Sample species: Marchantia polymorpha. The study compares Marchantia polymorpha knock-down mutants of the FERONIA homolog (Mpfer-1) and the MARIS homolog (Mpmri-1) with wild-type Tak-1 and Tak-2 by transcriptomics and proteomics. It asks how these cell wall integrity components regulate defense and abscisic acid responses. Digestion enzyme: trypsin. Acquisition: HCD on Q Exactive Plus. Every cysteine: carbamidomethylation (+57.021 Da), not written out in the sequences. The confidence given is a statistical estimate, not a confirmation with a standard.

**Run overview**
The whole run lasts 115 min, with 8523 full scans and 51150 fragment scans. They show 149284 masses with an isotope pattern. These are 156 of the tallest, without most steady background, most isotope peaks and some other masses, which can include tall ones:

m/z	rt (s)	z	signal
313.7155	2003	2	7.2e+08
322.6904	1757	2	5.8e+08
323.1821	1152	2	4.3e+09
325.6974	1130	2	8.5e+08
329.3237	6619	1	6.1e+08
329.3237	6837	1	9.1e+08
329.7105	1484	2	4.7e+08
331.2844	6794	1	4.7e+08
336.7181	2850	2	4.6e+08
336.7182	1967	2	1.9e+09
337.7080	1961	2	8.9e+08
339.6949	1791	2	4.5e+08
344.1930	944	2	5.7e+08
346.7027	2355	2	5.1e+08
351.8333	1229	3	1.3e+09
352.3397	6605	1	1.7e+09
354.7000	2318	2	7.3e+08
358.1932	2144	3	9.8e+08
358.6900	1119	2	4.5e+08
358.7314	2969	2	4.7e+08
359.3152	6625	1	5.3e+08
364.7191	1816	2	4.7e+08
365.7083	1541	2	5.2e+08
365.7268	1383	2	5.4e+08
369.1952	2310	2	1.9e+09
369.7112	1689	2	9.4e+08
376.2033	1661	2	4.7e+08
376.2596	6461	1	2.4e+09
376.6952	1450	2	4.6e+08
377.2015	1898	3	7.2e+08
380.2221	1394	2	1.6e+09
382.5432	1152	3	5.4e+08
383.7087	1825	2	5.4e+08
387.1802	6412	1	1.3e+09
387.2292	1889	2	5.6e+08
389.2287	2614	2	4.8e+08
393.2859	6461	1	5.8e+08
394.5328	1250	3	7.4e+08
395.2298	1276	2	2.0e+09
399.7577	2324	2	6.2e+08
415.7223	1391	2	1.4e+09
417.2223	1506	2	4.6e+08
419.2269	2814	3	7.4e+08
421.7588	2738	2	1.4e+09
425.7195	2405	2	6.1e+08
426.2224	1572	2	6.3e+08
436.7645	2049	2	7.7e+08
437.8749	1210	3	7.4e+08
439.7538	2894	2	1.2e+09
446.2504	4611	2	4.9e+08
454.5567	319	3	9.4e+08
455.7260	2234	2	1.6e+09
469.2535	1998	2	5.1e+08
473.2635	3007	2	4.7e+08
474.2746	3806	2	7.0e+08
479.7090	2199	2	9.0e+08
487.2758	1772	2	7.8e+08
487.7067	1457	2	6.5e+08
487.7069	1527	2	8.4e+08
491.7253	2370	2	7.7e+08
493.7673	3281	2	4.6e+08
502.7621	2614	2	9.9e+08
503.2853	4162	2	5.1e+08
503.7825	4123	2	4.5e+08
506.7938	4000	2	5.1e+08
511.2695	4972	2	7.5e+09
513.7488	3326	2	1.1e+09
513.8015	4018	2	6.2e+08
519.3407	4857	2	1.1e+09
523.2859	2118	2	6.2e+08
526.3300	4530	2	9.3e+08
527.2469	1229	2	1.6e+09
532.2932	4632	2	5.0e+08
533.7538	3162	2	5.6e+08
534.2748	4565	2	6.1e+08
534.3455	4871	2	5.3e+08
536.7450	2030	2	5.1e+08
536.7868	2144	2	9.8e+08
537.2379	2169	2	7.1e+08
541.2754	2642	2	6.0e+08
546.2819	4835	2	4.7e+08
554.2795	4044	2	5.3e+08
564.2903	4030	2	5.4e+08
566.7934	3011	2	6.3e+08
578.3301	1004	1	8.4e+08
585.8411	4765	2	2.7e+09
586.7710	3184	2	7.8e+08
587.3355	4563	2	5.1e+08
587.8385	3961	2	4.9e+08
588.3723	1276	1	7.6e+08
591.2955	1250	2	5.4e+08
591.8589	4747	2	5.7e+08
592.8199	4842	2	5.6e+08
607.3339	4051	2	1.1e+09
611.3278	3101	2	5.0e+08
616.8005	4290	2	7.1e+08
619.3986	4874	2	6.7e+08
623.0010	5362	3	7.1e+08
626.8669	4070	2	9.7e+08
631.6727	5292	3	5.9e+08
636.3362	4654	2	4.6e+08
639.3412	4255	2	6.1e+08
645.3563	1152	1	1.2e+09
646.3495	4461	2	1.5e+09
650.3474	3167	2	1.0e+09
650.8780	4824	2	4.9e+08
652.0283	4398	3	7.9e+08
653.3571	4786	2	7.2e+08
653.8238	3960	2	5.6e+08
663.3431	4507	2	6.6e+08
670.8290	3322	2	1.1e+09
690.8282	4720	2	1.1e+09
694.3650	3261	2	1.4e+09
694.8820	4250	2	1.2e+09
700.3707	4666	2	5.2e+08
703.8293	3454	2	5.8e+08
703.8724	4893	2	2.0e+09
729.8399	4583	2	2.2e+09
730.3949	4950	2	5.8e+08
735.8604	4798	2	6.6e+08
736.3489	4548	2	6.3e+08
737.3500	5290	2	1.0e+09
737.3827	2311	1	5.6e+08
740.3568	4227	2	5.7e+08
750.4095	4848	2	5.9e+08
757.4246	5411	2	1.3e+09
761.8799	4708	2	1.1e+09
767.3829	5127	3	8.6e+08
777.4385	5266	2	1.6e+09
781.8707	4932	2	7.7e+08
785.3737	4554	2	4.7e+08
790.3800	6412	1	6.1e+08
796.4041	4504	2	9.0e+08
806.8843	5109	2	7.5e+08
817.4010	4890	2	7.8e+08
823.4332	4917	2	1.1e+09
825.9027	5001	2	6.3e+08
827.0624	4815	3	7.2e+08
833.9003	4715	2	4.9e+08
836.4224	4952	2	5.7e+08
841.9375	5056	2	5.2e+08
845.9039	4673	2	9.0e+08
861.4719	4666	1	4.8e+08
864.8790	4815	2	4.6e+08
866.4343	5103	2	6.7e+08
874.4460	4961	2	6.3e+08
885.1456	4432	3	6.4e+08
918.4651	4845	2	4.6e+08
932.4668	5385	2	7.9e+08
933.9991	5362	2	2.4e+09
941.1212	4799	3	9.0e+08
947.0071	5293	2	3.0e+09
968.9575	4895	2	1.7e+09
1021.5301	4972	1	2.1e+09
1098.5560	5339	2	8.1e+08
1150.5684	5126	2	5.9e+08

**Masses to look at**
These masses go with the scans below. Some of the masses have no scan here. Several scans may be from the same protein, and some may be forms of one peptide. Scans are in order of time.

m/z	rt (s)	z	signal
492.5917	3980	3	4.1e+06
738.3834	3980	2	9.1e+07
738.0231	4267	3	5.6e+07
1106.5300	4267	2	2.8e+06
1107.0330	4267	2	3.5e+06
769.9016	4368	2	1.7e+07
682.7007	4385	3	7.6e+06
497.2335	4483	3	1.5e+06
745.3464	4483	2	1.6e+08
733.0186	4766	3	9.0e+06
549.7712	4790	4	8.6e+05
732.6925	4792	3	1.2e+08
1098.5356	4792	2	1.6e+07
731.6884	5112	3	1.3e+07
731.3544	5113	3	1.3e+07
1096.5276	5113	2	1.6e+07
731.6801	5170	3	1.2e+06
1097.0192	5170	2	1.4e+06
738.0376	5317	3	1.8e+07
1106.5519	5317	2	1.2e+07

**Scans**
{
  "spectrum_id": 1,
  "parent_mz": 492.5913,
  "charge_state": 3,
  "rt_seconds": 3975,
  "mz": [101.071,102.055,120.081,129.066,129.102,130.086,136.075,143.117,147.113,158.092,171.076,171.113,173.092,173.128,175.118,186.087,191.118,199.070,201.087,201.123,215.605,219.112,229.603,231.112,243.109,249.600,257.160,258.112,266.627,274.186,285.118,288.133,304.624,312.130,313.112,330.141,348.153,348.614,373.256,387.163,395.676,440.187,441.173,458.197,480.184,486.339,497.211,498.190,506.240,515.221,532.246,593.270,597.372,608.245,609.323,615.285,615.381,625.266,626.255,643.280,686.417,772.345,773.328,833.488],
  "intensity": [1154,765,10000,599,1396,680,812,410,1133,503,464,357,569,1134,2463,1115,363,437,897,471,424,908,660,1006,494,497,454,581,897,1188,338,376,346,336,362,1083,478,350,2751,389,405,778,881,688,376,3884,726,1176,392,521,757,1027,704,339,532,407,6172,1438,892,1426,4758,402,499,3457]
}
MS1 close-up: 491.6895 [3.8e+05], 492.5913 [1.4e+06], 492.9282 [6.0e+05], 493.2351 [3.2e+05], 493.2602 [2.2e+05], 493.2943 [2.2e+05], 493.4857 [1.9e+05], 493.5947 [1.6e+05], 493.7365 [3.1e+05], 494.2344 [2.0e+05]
Plausible peptides:
#1 QSGGQGQFAEIVVR | 0.99
From: Elongation factor G, chloroplastic (AXG93_4577s1040, A0A176W5Y1)
Fragment annotation: {"a1": 101.071, "immonium E": 102.055, "immonium F": 120.081, "y1-NH3": 158.092, "internal AE-CO": 173.092, "y1": 175.118, "internal GQ": 186.087, "internal FA-CO": 191.118, "b2-NH3": 199.070, "internal AE": 201.087, "internal FA": 219.112, "internal GGQ": 243.109, "y2-NH3": 257.160, "y2": 274.186, "b4-H2O": 312.130, "b4-NH3": 313.112, "b4": 330.141, "internal FAE": 348.153, "y3": 373.256, "b5-H2O": 440.187, "b5-NH3": 441.173, "b5": 458.197, "y4": 486.339, "b6-H2O": 497.211, "b6-NH3": 498.190, "b6": 515.221, "y5-H2O": 597.372, "a7": 615.285, "y5": 615.381, "b7-H2O": 625.266, "b7-NH3": 626.255, "b7": 643.280, "y6": 686.417, "y7": 833.488}

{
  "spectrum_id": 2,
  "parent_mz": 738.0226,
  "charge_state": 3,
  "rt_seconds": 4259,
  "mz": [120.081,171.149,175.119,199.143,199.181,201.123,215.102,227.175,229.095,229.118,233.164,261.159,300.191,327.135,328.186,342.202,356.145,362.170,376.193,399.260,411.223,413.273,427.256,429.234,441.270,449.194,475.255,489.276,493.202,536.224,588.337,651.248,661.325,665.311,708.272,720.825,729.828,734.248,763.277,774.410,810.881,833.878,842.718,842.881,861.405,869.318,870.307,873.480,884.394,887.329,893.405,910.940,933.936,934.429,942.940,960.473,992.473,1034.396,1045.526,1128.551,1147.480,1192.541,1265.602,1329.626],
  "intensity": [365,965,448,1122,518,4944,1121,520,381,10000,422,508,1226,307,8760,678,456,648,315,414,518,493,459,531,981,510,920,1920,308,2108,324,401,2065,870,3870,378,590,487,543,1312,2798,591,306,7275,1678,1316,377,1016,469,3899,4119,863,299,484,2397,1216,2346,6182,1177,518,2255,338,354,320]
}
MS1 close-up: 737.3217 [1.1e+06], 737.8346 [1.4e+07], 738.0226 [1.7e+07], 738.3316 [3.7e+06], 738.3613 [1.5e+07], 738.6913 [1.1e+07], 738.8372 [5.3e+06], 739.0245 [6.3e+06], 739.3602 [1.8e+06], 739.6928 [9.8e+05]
Plausible peptides:
#1 VEVVTPEEHM[Oxidation]GDVIGDLNSR | 0.99
From: Elongation factor G, chloroplastic (AXG93_4577s1040, A0A176W5Y1)
Fragment annotation: {"internal VV-CO": 171.149, "y1": 175.119, "internal VV": 199.143, "a2": 201.123, "internal DV": 215.102, "b2": 229.118, "a3": 300.191, "b3": 328.186, "internal PEE": 356.145, "y3": 376.193, "a4": 399.260, "b4": 427.256, "internal EVVT": 429.234, "y4": 489.276, "internal PEEH": 493.202, "y6": 661.325, "y12^2+": 665.311, "y13-H2O^2+": 720.825, "y13^2+": 729.828, "y7": 774.410, "y15-CH4SO^2+": 810.881, "y15-H2O^2+": 833.878, "y15^2+": 842.881, "y16-CH4SO^2+": 861.405, "y8": 873.480, "y16-H2O^2+": 884.394, "y16^2+": 893.405, "y17-CH4SO^2+": 910.940, "y17-H2O^2+": 933.936, "y17-NH3^2+": 934.429, "y17^2+": 942.940, "y18-CH4SO^2+": 960.473, "y18^2+": 992.473, "y10": 1045.526, "y12": 1329.626}

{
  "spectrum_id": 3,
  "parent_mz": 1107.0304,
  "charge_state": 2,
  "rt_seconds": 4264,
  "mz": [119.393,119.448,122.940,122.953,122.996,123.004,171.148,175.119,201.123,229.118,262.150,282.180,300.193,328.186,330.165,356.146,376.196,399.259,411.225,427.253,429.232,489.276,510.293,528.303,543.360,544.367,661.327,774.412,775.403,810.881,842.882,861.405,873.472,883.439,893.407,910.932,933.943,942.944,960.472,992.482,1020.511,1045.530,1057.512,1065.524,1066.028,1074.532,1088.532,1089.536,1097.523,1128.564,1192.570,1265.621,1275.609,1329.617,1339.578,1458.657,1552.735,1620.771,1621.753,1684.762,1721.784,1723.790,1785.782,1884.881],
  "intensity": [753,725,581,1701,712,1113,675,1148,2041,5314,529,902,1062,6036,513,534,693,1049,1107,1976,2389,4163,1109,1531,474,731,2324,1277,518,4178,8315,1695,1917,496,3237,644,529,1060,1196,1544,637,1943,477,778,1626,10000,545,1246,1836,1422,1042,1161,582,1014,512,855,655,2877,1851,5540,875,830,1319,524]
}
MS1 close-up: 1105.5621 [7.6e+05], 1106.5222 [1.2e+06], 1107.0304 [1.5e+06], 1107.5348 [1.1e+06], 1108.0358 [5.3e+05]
Plausible peptides:
#1 VEVVTPEEHM[Oxidation]GDVIGDLNSR with an M+1 precursor | 0.99
From: Elongation factor G, chloroplastic (AXG93_4577s1040, A0A176W5Y1)
Fragment annotation: {"y1": 175.119, "a2": 201.123, "b2": 229.118, "y2": 262.150, "a3": 300.193, "b3": 328.186, "internal PEE": 356.146, "y3": 376.196, "a4": 399.259, "b4": 427.253, "internal EVVT": 429.232, "y4": 489.276, "b5-H2O": 510.293, "b5": 528.303, "y6": 661.327, "y7": 774.412, "y15-CH4SO^2+": 810.881, "y15^2+": 842.882, "y16-CH4SO^2+": 861.405, "y8": 873.472, "b8": 883.439, "y16^2+": 893.407, "y17-H2O^2+": 933.943, "y17^2+": 942.944, "y18-CH4SO^2+": 960.472, "y18^2+": 992.482, "b9": 1020.511, "y10": 1045.530, "p-CH4SO^2+": 1074.532, "p-H2O^2+": 1097.523, "y11-CH4SO": 1128.564, "y11": 1192.570, "y12-CH4SO": 1265.621, "y12": 1329.617, "b12": 1339.578, "y13": 1458.657, "y15-CH4SO": 1620.771, "y15": 1684.762, "b16": 1723.790, "y16": 1785.782, "y17": 1884.881}

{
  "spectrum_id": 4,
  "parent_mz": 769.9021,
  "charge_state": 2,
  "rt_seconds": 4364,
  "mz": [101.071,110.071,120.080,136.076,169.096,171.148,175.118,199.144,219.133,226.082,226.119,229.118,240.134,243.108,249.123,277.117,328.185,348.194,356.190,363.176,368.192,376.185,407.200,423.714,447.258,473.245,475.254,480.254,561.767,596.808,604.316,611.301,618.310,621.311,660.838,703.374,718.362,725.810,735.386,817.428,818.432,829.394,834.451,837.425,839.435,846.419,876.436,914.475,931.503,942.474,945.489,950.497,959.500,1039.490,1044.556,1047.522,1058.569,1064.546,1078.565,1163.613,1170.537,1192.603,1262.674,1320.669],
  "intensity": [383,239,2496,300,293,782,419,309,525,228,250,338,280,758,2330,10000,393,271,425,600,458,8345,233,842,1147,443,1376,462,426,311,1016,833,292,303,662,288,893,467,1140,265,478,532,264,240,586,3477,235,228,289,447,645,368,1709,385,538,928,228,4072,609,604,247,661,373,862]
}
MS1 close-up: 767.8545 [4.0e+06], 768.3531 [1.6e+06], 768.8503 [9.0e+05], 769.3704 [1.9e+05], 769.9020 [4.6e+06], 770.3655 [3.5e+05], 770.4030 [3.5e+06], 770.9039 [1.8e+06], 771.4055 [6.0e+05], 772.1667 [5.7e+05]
Plausible peptides:
#1 FEVVPQHIQNQIS | 0.99
From: Elongation factor G, chloroplastic (AXG93_4577s1040, A0A176W5Y1)
Fragment annotation: {"immonium Q": 101.071, "immonium H": 110.071, "immonium F": 120.080, "internal VV-CO": 171.148, "internal VV": 199.144, "y2": 219.133, "internal PQ": 226.119, "internal EV": 229.118, "internal QN": 243.108, "a2": 249.123, "b2": 277.117, "internal EVV": 328.185, "a3": 348.194, "internal IQN": 356.190, "internal PQH": 363.176, "b3": 376.185, "a4": 447.258, "b4": 475.254, "b10^2+": 596.808, "internal PQHIQ": 604.316, "b11^2+": 660.838, "internal PQHIQN": 718.362, "b7": 837.425, "y7": 839.435, "y9-NH3": 1047.522, "y9": 1064.546, "b9": 1078.565, "y10": 1163.613, "b10": 1192.603, "y11": 1262.674, "b11": 1320.669}

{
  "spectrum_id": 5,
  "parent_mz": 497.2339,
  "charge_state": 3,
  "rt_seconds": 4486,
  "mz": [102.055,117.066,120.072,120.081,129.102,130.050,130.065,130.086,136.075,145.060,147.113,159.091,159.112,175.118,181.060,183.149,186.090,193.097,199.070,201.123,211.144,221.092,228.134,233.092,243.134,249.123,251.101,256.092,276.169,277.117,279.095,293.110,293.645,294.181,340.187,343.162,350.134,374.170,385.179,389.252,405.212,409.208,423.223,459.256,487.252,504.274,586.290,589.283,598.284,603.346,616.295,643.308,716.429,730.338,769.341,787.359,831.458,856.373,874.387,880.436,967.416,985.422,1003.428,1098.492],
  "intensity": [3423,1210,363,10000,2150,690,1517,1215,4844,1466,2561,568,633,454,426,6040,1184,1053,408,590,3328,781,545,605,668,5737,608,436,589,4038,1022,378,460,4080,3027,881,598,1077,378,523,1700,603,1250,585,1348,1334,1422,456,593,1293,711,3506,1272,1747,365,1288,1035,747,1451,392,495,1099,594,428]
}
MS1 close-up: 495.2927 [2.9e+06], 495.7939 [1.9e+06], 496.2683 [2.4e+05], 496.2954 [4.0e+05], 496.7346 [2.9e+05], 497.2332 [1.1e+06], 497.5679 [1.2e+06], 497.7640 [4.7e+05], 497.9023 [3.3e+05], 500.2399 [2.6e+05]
Plausible peptides:
#1 FEPLESGSGYEFK | 0.99
From: Elongation factor G, chloroplastic (AXG93_4577s1040, A0A176W5Y1)
Fragment annotation: {"immonium E": 102.055, "internal SG-CO": 117.066, "immonium F": 120.081, "y1-H2O": 129.102, "y1-NH3": 130.086, "immonium Y": 136.075, "internal SG": 145.060, "y1": 147.113, "internal PL-CO": 183.149, "internal GY-CO": 193.097, "internal PL": 211.144, "internal GY": 221.092, "internal LE": 243.134, "a2": 249.123, "y2-H2O": 276.169, "b2": 277.117, "internal YE": 293.110, "y4^2+": 293.645, "y2": 294.181, "internal EPL": 340.187, "internal GYE": 350.134, "b3": 374.170, "y7-H2O^2+": 385.179, "y3-H2O": 405.212, "y3": 423.223, "a4": 459.256, "b4": 487.252, "y4": 586.290, "b5-H2O": 598.284, "b5": 616.295, "y5": 643.308, "y6": 730.338, "y7-H2O": 769.341, "y7": 787.359, "y8-H2O": 856.373, "y8": 874.387, "y9-H2O": 985.422, "y9": 1003.428}
Further peaks fit a co-eluting peptide: YDLVDLTR, charge 2, m/z 497.76; its peaks: y1 175.118, b2 279.095, y3 389.252, y4 504.274, y5 603.346, y6 716.429, y7 831.458

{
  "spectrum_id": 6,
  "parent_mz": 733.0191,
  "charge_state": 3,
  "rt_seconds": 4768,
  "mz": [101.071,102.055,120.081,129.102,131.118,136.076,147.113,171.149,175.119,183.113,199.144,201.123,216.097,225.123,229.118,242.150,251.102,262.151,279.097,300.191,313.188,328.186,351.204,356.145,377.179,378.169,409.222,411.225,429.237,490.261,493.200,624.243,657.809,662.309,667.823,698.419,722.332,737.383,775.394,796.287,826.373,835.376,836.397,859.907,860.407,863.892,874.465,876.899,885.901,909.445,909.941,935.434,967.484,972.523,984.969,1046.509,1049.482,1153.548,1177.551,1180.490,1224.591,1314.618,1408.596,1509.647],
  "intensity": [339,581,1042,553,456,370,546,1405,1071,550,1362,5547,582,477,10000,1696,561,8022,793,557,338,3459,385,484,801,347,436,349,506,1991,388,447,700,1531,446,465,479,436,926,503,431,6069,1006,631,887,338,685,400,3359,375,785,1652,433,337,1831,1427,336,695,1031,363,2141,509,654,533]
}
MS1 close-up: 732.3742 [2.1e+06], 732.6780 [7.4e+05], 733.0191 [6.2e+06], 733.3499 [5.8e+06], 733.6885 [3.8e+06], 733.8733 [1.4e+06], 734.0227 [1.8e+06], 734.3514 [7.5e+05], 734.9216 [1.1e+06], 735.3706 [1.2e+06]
Relative to scan 2, the neutral mass is about 15.01 Da lighter. The peaks in common include scan 2's b2, b3 and y1. Shifted by that mass, divided by the ion's charge: that scan's y12 to 1314.618, y12^2+ to 657.809, y13^2+ to 722.332, y15^2+ to 835.376, y16^2+ to 885.901.
Plausible peptides:
#1 VEVVTPEEHMGDVIGDLN[Deamidated]SR | 0.99
From: Elongation factor G, chloroplastic (AXG93_4577s1040, A0A176W5Y1)
Fragment annotation: {"immonium E": 102.055, "internal VV-CO": 171.149, "y1": 175.119, "internal VV": 199.144, "a2": 201.123, "b2": 229.118, "y2": 262.151, "a3": 300.191, "b3": 328.186, "internal PEE": 356.145, "y3": 377.179, "internal EVVT": 429.237, "y4": 490.261, "internal PEEH": 493.200, "internal PEEHM": 624.243, "y12^2+": 657.809, "y6": 662.309, "y13^2+": 722.332, "y7": 775.394, "y15-H2O^2+": 826.373, "y15^2+": 835.376, "y8": 874.465, "y16-H2O^2+": 876.899, "y16^2+": 885.901, "y17^2+": 935.434, "y18^2+": 984.969, "y10": 1046.509, "y19^2+": 1049.482, "y11": 1177.551, "y12": 1314.618}

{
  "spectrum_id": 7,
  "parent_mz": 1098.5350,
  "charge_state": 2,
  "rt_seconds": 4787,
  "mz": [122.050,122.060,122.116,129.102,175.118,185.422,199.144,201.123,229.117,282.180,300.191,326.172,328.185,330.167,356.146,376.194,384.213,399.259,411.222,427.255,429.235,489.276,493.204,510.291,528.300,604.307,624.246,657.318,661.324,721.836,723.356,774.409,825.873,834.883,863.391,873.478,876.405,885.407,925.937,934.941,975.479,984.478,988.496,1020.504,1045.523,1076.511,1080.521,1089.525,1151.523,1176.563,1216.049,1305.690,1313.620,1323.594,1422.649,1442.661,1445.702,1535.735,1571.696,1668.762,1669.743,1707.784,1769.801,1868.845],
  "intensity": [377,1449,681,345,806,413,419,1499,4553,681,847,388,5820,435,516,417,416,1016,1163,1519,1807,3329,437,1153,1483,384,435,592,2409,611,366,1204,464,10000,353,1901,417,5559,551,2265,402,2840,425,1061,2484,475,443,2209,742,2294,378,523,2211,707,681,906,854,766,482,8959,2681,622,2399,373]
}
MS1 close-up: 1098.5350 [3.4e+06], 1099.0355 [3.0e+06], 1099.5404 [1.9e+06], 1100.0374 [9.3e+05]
Relative to scan 6, this peptide measures about 0.98 Da lighter. Shared peaks include scan 6's b2, b3 and y1. Moved by the same mass: that scan's y3 to 376.194, y4 to 489.276, y6 to 661.324, y7 to 774.409, y8 to 873.478.
Plausible peptides:
#1 VEVVTPEEHMGDVIGDLNSR | 0.99
From: Elongation factor G, chloroplastic (AXG93_4577s1040, A0A176W5Y1)
Fragment annotation: {"y1": 175.118, "internal VV": 199.144, "a2": 201.123, "b2": 229.117, "a3": 300.191, "b3": 328.185, "internal PEE": 356.146, "y3": 376.194, "a4": 399.259, "b4": 427.255, "internal EVVT": 429.235, "y4": 489.276, "internal PEEH": 493.204, "b5-H2O": 510.291, "b5": 528.300, "y5": 604.307, "internal PEEHM": 624.246, "y12^2+": 657.318, "y6": 661.324, "y13^2+": 721.836, "y7": 774.409, "y15-H2O^2+": 825.873, "y15^2+": 834.883, "y8": 873.478, "y16-H2O^2+": 876.405, "y16^2+": 885.407, "y17-H2O^2+": 925.937, "y17^2+": 934.941, "y18-H2O^2+": 975.479, "y18^2+": 984.478, "y9": 988.496, "b9": 1020.504, "y10": 1045.523, "p-H2O^2+": 1089.525, "b10": 1151.523, "y11": 1176.563, "y12": 1313.620, "b12": 1323.594, "b13": 1422.649, "y13": 1442.661, "b14": 1535.735, "y14": 1571.696, "y15": 1668.762, "b16": 1707.784, "y16": 1769.801}

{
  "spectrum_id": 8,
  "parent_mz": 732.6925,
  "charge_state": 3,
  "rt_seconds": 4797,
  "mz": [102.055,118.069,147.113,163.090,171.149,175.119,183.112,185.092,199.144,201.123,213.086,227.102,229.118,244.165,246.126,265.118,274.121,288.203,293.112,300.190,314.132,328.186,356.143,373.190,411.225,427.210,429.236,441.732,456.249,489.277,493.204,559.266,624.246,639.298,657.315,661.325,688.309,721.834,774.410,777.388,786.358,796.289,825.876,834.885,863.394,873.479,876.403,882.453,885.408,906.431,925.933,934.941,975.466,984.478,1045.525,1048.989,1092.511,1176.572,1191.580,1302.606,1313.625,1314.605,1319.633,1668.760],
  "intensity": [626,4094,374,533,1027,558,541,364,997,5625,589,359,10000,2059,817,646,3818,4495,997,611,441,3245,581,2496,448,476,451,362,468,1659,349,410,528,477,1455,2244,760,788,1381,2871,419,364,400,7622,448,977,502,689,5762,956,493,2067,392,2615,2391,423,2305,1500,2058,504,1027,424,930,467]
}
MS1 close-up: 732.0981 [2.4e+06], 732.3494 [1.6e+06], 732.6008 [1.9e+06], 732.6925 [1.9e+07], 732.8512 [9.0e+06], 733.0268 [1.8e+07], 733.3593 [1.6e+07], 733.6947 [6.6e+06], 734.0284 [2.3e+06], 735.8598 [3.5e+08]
Same neutral mass as scan 7, in a different charge state and at about the same time. The peaks in common include scan 7's y12, y12^2+, y13^2+, y15, y15^2+, y16^2+, y17^2+ and y18^2+.
Plausible peptides:
#1 VEVVTPEEHMGDVIGDLNSR | 0.99
From: Elongation factor G, chloroplastic (AXG93_4577s1040, A0A176W5Y1)
Fragment annotation: {"immonium E": 102.055, "internal VV-CO": 171.149, "y1": 175.119, "internal VV": 199.144, "a2": 201.123, "internal PE": 227.102, "b2": 229.118, "a3": 300.190, "b3": 328.186, "internal PEE": 356.143, "internal EVVT": 429.236, "y4": 489.277, "internal PEEH": 493.204, "internal PEEHM": 624.246, "y12^2+": 657.315, "y6": 661.325, "y13^2+": 721.834, "y7": 774.410, "y14^2+": 786.358, "y15-H2O^2+": 825.876, "y15^2+": 834.885, "y8": 873.479, "y16-H2O^2+": 876.403, "y16^2+": 885.408, "y17-H2O^2+": 925.933, "y17^2+": 934.941, "y18-H2O^2+": 975.466, "y18^2+": 984.478, "y10": 1045.525, "y19^2+": 1048.989, "y11": 1176.572, "y12": 1313.625, "y15": 1668.760}

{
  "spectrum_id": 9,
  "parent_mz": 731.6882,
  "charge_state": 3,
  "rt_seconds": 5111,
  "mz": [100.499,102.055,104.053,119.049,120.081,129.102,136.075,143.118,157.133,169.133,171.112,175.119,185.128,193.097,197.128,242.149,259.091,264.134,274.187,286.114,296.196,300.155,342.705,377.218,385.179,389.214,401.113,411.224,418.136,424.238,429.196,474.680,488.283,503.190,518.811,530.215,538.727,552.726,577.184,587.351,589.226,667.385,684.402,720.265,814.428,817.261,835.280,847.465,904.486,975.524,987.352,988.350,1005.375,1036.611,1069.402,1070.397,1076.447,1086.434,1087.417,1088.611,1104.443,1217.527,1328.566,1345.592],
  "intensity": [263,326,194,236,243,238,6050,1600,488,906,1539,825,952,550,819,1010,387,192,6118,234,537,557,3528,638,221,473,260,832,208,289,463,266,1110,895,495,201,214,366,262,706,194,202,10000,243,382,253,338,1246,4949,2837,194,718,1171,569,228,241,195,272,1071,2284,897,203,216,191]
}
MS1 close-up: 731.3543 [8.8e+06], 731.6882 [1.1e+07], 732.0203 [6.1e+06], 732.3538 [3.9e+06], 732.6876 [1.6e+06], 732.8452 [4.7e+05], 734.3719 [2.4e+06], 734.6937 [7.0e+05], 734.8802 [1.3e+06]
Plausible peptides:
#1 GLEECMNNGVLAGYPVVDVR with an M+1 precursor | 0.99
From: Elongation factor G, chloroplastic (AXG93_4577s1040, A0A176W5Y1)
Fragment annotation: {"immonium E": 102.055, "immonium M": 104.053, "immonium Y": 136.075, "a2": 143.118, "internal LA-CO": 157.133, "internal PV-CO": 169.133, "b2": 171.112, "y1": 175.119, "internal LA": 185.128, "internal PV": 197.128, "internal LAG": 242.149, "internal EE": 259.091, "y2": 274.187, "internal NNG": 286.114, "internal PVV": 296.196, "b3": 300.155, "y6^2+": 342.705, "y3": 389.214, "internal PVVD": 411.224, "y7^2+": 424.238, "b4": 429.196, "y4": 488.283, "y5": 587.351, "b5": 589.226, "y6": 684.402, "b6": 720.265, "y7": 847.465, "y8": 904.486, "y9": 975.524, "b9-NH3": 988.350, "b9": 1005.375, "a10": 1076.447, "b10-H2O": 1086.434, "b10-NH3": 1087.417, "y10": 1088.611, "b10": 1104.443, "b11": 1217.527, "b13-NH3": 1328.566, "b13": 1345.592}

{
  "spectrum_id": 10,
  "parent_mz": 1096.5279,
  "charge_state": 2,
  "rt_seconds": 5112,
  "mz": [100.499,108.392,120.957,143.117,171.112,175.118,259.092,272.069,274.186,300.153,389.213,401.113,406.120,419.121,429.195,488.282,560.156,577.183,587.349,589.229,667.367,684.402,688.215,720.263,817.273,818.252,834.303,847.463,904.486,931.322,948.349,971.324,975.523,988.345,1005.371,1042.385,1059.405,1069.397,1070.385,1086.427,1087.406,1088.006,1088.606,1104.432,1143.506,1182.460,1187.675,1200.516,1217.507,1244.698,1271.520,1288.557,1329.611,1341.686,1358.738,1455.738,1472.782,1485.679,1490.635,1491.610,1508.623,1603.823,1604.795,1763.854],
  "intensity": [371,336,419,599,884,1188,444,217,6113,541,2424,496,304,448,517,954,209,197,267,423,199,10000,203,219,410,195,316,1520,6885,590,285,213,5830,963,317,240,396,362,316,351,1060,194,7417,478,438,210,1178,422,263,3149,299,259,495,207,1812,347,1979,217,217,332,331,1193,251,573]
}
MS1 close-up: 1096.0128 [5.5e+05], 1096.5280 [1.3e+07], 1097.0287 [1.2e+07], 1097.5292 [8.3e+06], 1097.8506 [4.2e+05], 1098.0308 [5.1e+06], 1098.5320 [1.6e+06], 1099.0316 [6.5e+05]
Plausible peptides:
#1 GLEECMNNGVLAGYPVVDVR | 0.99
From: Elongation factor G, chloroplastic (AXG93_4577s1040, A0A176W5Y1)
Fragment annotation: {"a2": 143.117, "b2": 171.112, "y1": 175.118, "internal EE": 259.092, "y2": 274.186, "b3": 300.153, "y3": 389.213, "internal EEC-H2O": 401.113, "internal CMN": 406.120, "internal EEC": 419.121, "b4": 429.195, "y4": 488.282, "y5": 587.349, "b5": 589.229, "y6-NH3": 667.367, "y6": 684.402, "b6": 720.263, "b7-NH3": 817.273, "b7": 834.303, "y7": 847.463, "y8": 904.486, "b8-NH3": 931.322, "b8": 948.349, "y9": 975.523, "b9-NH3": 988.345, "b9": 1005.371, "b10-H2O": 1086.427, "b10-NH3": 1087.406, "p-NH3^2+": 1088.006, "y10": 1088.606, "b10": 1104.432, "y11": 1187.675, "y12": 1244.698, "b12-NH3": 1271.520, "b12": 1288.557, "y13": 1358.738, "y14-NH3": 1455.738, "y14": 1472.782, "b14-H2O": 1490.635, "b14-NH3": 1491.610, "y15": 1603.823, "y16": 1763.854}

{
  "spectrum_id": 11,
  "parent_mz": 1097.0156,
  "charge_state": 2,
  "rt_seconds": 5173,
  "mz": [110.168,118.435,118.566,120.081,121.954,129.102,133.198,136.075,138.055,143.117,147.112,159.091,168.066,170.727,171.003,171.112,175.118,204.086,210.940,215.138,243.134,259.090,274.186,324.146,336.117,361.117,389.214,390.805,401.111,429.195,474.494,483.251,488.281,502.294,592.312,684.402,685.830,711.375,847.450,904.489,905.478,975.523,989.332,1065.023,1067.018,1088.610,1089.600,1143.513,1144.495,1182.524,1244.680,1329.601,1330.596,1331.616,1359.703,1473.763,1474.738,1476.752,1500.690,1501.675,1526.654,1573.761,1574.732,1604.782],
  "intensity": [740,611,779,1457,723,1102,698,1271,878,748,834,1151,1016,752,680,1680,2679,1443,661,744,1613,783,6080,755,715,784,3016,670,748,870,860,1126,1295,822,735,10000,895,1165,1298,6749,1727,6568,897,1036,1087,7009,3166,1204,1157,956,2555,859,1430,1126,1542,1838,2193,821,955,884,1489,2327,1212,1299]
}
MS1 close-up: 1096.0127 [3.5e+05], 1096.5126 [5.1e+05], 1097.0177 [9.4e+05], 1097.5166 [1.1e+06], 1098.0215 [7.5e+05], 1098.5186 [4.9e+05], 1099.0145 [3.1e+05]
Relative to scan 10, this peptide measures about 0.98 Da heavier. The peaks in common include scan 10's y2, y3, y4, y6, y8, y9, y10 and y12. Shifted by that mass: scan 10's y14 to 1473.763.
Plausible peptides:
#1 GLEECMNN[Deamidated]GVLAGYPVVDVR | 0.95
From: Elongation factor G, chloroplastic (AXG93_4577s1040, A0A176W5Y1)
Fragment annotation: {"immonium Y": 136.075, "a2": 143.117, "b2": 171.112, "y1": 175.118, "internal LE-CO": 215.138, "internal LE": 243.134, "internal EE": 259.090, "y2": 274.186, "internal MNN[Deamidated]": 361.117, "y3": 389.214, "b4": 429.195, "y4": 488.281, "y6": 684.402, "y8": 904.489, "y9": 975.523, "b9-NH3": 989.332, "y10": 1088.610, "y12": 1244.680, "y14": 1473.763}

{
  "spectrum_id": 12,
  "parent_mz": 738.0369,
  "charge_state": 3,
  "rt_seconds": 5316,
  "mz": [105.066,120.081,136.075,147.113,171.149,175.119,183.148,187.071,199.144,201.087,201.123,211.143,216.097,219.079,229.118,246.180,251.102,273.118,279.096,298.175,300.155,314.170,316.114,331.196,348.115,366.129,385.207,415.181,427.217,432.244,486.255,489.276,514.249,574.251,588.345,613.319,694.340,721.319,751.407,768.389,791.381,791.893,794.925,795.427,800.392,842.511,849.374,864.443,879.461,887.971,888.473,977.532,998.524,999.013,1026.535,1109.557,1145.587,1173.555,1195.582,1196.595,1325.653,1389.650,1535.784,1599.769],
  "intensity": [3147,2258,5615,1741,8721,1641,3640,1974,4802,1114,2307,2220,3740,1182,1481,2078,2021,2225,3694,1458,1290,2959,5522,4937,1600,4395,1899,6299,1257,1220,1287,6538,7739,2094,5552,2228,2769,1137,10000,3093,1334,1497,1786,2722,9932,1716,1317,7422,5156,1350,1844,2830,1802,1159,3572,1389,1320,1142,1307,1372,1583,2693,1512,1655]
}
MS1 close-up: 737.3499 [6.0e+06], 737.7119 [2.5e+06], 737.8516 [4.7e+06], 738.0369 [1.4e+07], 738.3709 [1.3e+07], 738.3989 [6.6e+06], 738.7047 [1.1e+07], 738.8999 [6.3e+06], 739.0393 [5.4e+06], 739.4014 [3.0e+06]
Plausible peptides:
#1 VVDAEVPLSEM[Oxidation]FQYVSNLR | 0.99
From: Elongation factor G, chloroplastic (AXG93_4577s1040, A0A176W5Y1)
Fragment annotation: {"immonium F": 120.081, "immonium Y": 136.075, "a2": 171.149, "y1": 175.119, "internal PL-CO": 183.148, "internal DA": 187.071, "b2": 199.144, "internal AE": 201.087, "internal LS": 201.123, "internal PL": 211.143, "internal EV": 229.118, "internal PLS": 298.175, "internal AEV": 300.155, "b3": 314.170, "internal DAE": 316.114, "b4": 385.207, "internal VDAE": 415.181, "internal PLSE": 427.217, "a5": 486.255, "y4": 489.276, "b5": 514.249, "internal PLSEM[Oxidation]": 574.251, "y5": 588.345, "b6": 613.319, "internal PLSEM[Oxidation]F": 721.319, "y6": 751.407, "y13-CH4SO^2+": 768.389, "y13-H2O^2+": 791.381, "y13^2+": 800.392, "y7": 879.461, "y8": 1026.535, "y11-CH4SO": 1325.653, "y11": 1389.650, "y13-CH4SO": 1535.784, "y13": 1599.769}
Further peaks fit a co-eluting peptide: YDSMLGIFDADVK, charge 2, m/z 737.35; its peaks: y1 147.113, y2 246.180, b2 279.096, b3 366.129, y4 432.244, y6 694.340, y8 864.443, y9 977.532

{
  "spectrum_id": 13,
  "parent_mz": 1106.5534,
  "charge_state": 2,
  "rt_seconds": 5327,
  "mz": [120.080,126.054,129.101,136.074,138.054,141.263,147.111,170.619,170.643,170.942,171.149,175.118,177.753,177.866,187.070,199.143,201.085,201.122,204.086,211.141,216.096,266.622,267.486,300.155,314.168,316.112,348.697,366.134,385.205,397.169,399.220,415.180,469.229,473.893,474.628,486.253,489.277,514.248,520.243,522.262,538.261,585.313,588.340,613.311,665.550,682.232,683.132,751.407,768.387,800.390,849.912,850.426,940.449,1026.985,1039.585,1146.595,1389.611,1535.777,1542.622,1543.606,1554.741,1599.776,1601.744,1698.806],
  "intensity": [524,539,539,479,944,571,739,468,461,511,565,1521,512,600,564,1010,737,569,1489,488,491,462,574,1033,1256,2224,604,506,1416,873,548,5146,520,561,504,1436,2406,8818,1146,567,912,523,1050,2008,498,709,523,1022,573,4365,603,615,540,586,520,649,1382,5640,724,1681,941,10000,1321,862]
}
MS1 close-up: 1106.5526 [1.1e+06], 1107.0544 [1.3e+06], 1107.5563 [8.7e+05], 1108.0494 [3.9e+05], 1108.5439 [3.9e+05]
Same neutral mass as scan 12, at another charge and at about the same time. The peaks in common include that scan's b5, b6, y1, y4, y5, y6, y13 and y13^2+.
Plausible peptides:
#1 VVDAEVPLSEM[Oxidation]FQYVSNLR | 0.99
From: Elongation factor G, chloroplastic (AXG93_4577s1040, A0A176W5Y1)
Fragment annotation: {"immonium F": 120.080, "immonium Y": 136.074, "a2": 171.149, "y1": 175.118, "internal DA": 187.070, "b2": 199.143, "internal AE": 201.085, "internal LS": 201.122, "internal PL": 211.141, "internal AEV": 300.155, "b3": 314.168, "internal DAE": 316.112, "b4": 385.205, "internal VDAE": 415.180, "a5": 486.253, "y4": 489.277, "b5": 514.248, "internal FQYV": 538.261, "y5": 588.340, "b6": 613.311, "y6": 751.407, "y13-CH4SO^2+": 768.387, "y13^2+": 800.390, "y13-CH4SO": 1535.777, "y13": 1599.776}

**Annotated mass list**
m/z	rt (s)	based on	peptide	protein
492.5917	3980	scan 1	QSGGQGQFAEIVVR	Elongation factor G, chloroplastic (A0A176W5Y1)
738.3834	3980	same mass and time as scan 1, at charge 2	QSGGQGQFAEIVVR	Elongation factor G, chloroplastic (A0A176W5Y1)
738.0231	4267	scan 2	VEVVTPEEHM[Oxidation]GDVIGDLNSR	Elongation factor G, chloroplastic (A0A176W5Y1)
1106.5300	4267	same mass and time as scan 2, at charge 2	VEVVTPEEHM[Oxidation]GDVIGDLNSR	Elongation factor G, chloroplastic (A0A176W5Y1)
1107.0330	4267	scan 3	VEVVTPEEHM[Oxidation]GDVIGDLNSR with an M+1 precursor	Elongation factor G, chloroplastic (A0A176W5Y1)
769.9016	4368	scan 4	FEVVPQHIQNQIS	Elongation factor G, chloroplastic (A0A176W5Y1)
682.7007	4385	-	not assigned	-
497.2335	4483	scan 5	FEPLESGSGYEFK	Elongation factor G, chloroplastic (A0A176W5Y1)
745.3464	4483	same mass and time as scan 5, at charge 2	FEPLESGSGYEFK	Elongation factor G, chloroplastic (A0A176W5Y1)
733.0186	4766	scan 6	VEVVTPEEHMGDVIGDLN[Deamidated]SR	Elongation factor G, chloroplastic (A0A176W5Y1)
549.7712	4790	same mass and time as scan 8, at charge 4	VEVVTPEEHMGDVIGDLNSR	Elongation factor G, chloroplastic (A0A176W5Y1)
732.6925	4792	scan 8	VEVVTPEEHMGDVIGDLNSR	Elongation factor G, chloroplastic (A0A176W5Y1)
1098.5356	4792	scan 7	VEVVTPEEHMGDVIGDLNSR	Elongation factor G, chloroplastic (A0A176W5Y1)
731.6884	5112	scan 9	GLEECMNNGVLAGYPVVDVR with an M+1 precursor	Elongation factor G, chloroplastic (A0A176W5Y1)
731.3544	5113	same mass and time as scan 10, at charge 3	GLEECMNNGVLAGYPVVDVR	Elongation factor G, chloroplastic (A0A176W5Y1)
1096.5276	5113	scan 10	GLEECMNNGVLAGYPVVDVR	Elongation factor G, chloroplastic (A0A176W5Y1)
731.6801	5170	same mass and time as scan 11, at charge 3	GLEECMNN[Deamidated]GVLAGYPVVDVR	Elongation factor G, chloroplastic (A0A176W5Y1)
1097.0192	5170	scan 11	GLEECMNN[Deamidated]GVLAGYPVVDVR	Elongation factor G, chloroplastic (A0A176W5Y1)
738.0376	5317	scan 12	VVDAEVPLSEM[Oxidation]FQYVSNLR	Elongation factor G, chloroplastic (A0A176W5Y1)
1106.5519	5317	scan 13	VVDAEVPLSEM[Oxidation]FQYVSNLR	Elongation factor G, chloroplastic (A0A176W5Y1)

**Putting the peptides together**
- Scans 1, 2, 3, 4, 5, 6, 7, 8, 9, 10, 11, 12 and 13: 6 peptides of Elongation factor G, chloroplastic (AXG93_4577s1040, A0A176W5Y1). These scans cover residues 592-618, 637-656, 700-719, 735-753 and 769-781 of its 790 residues.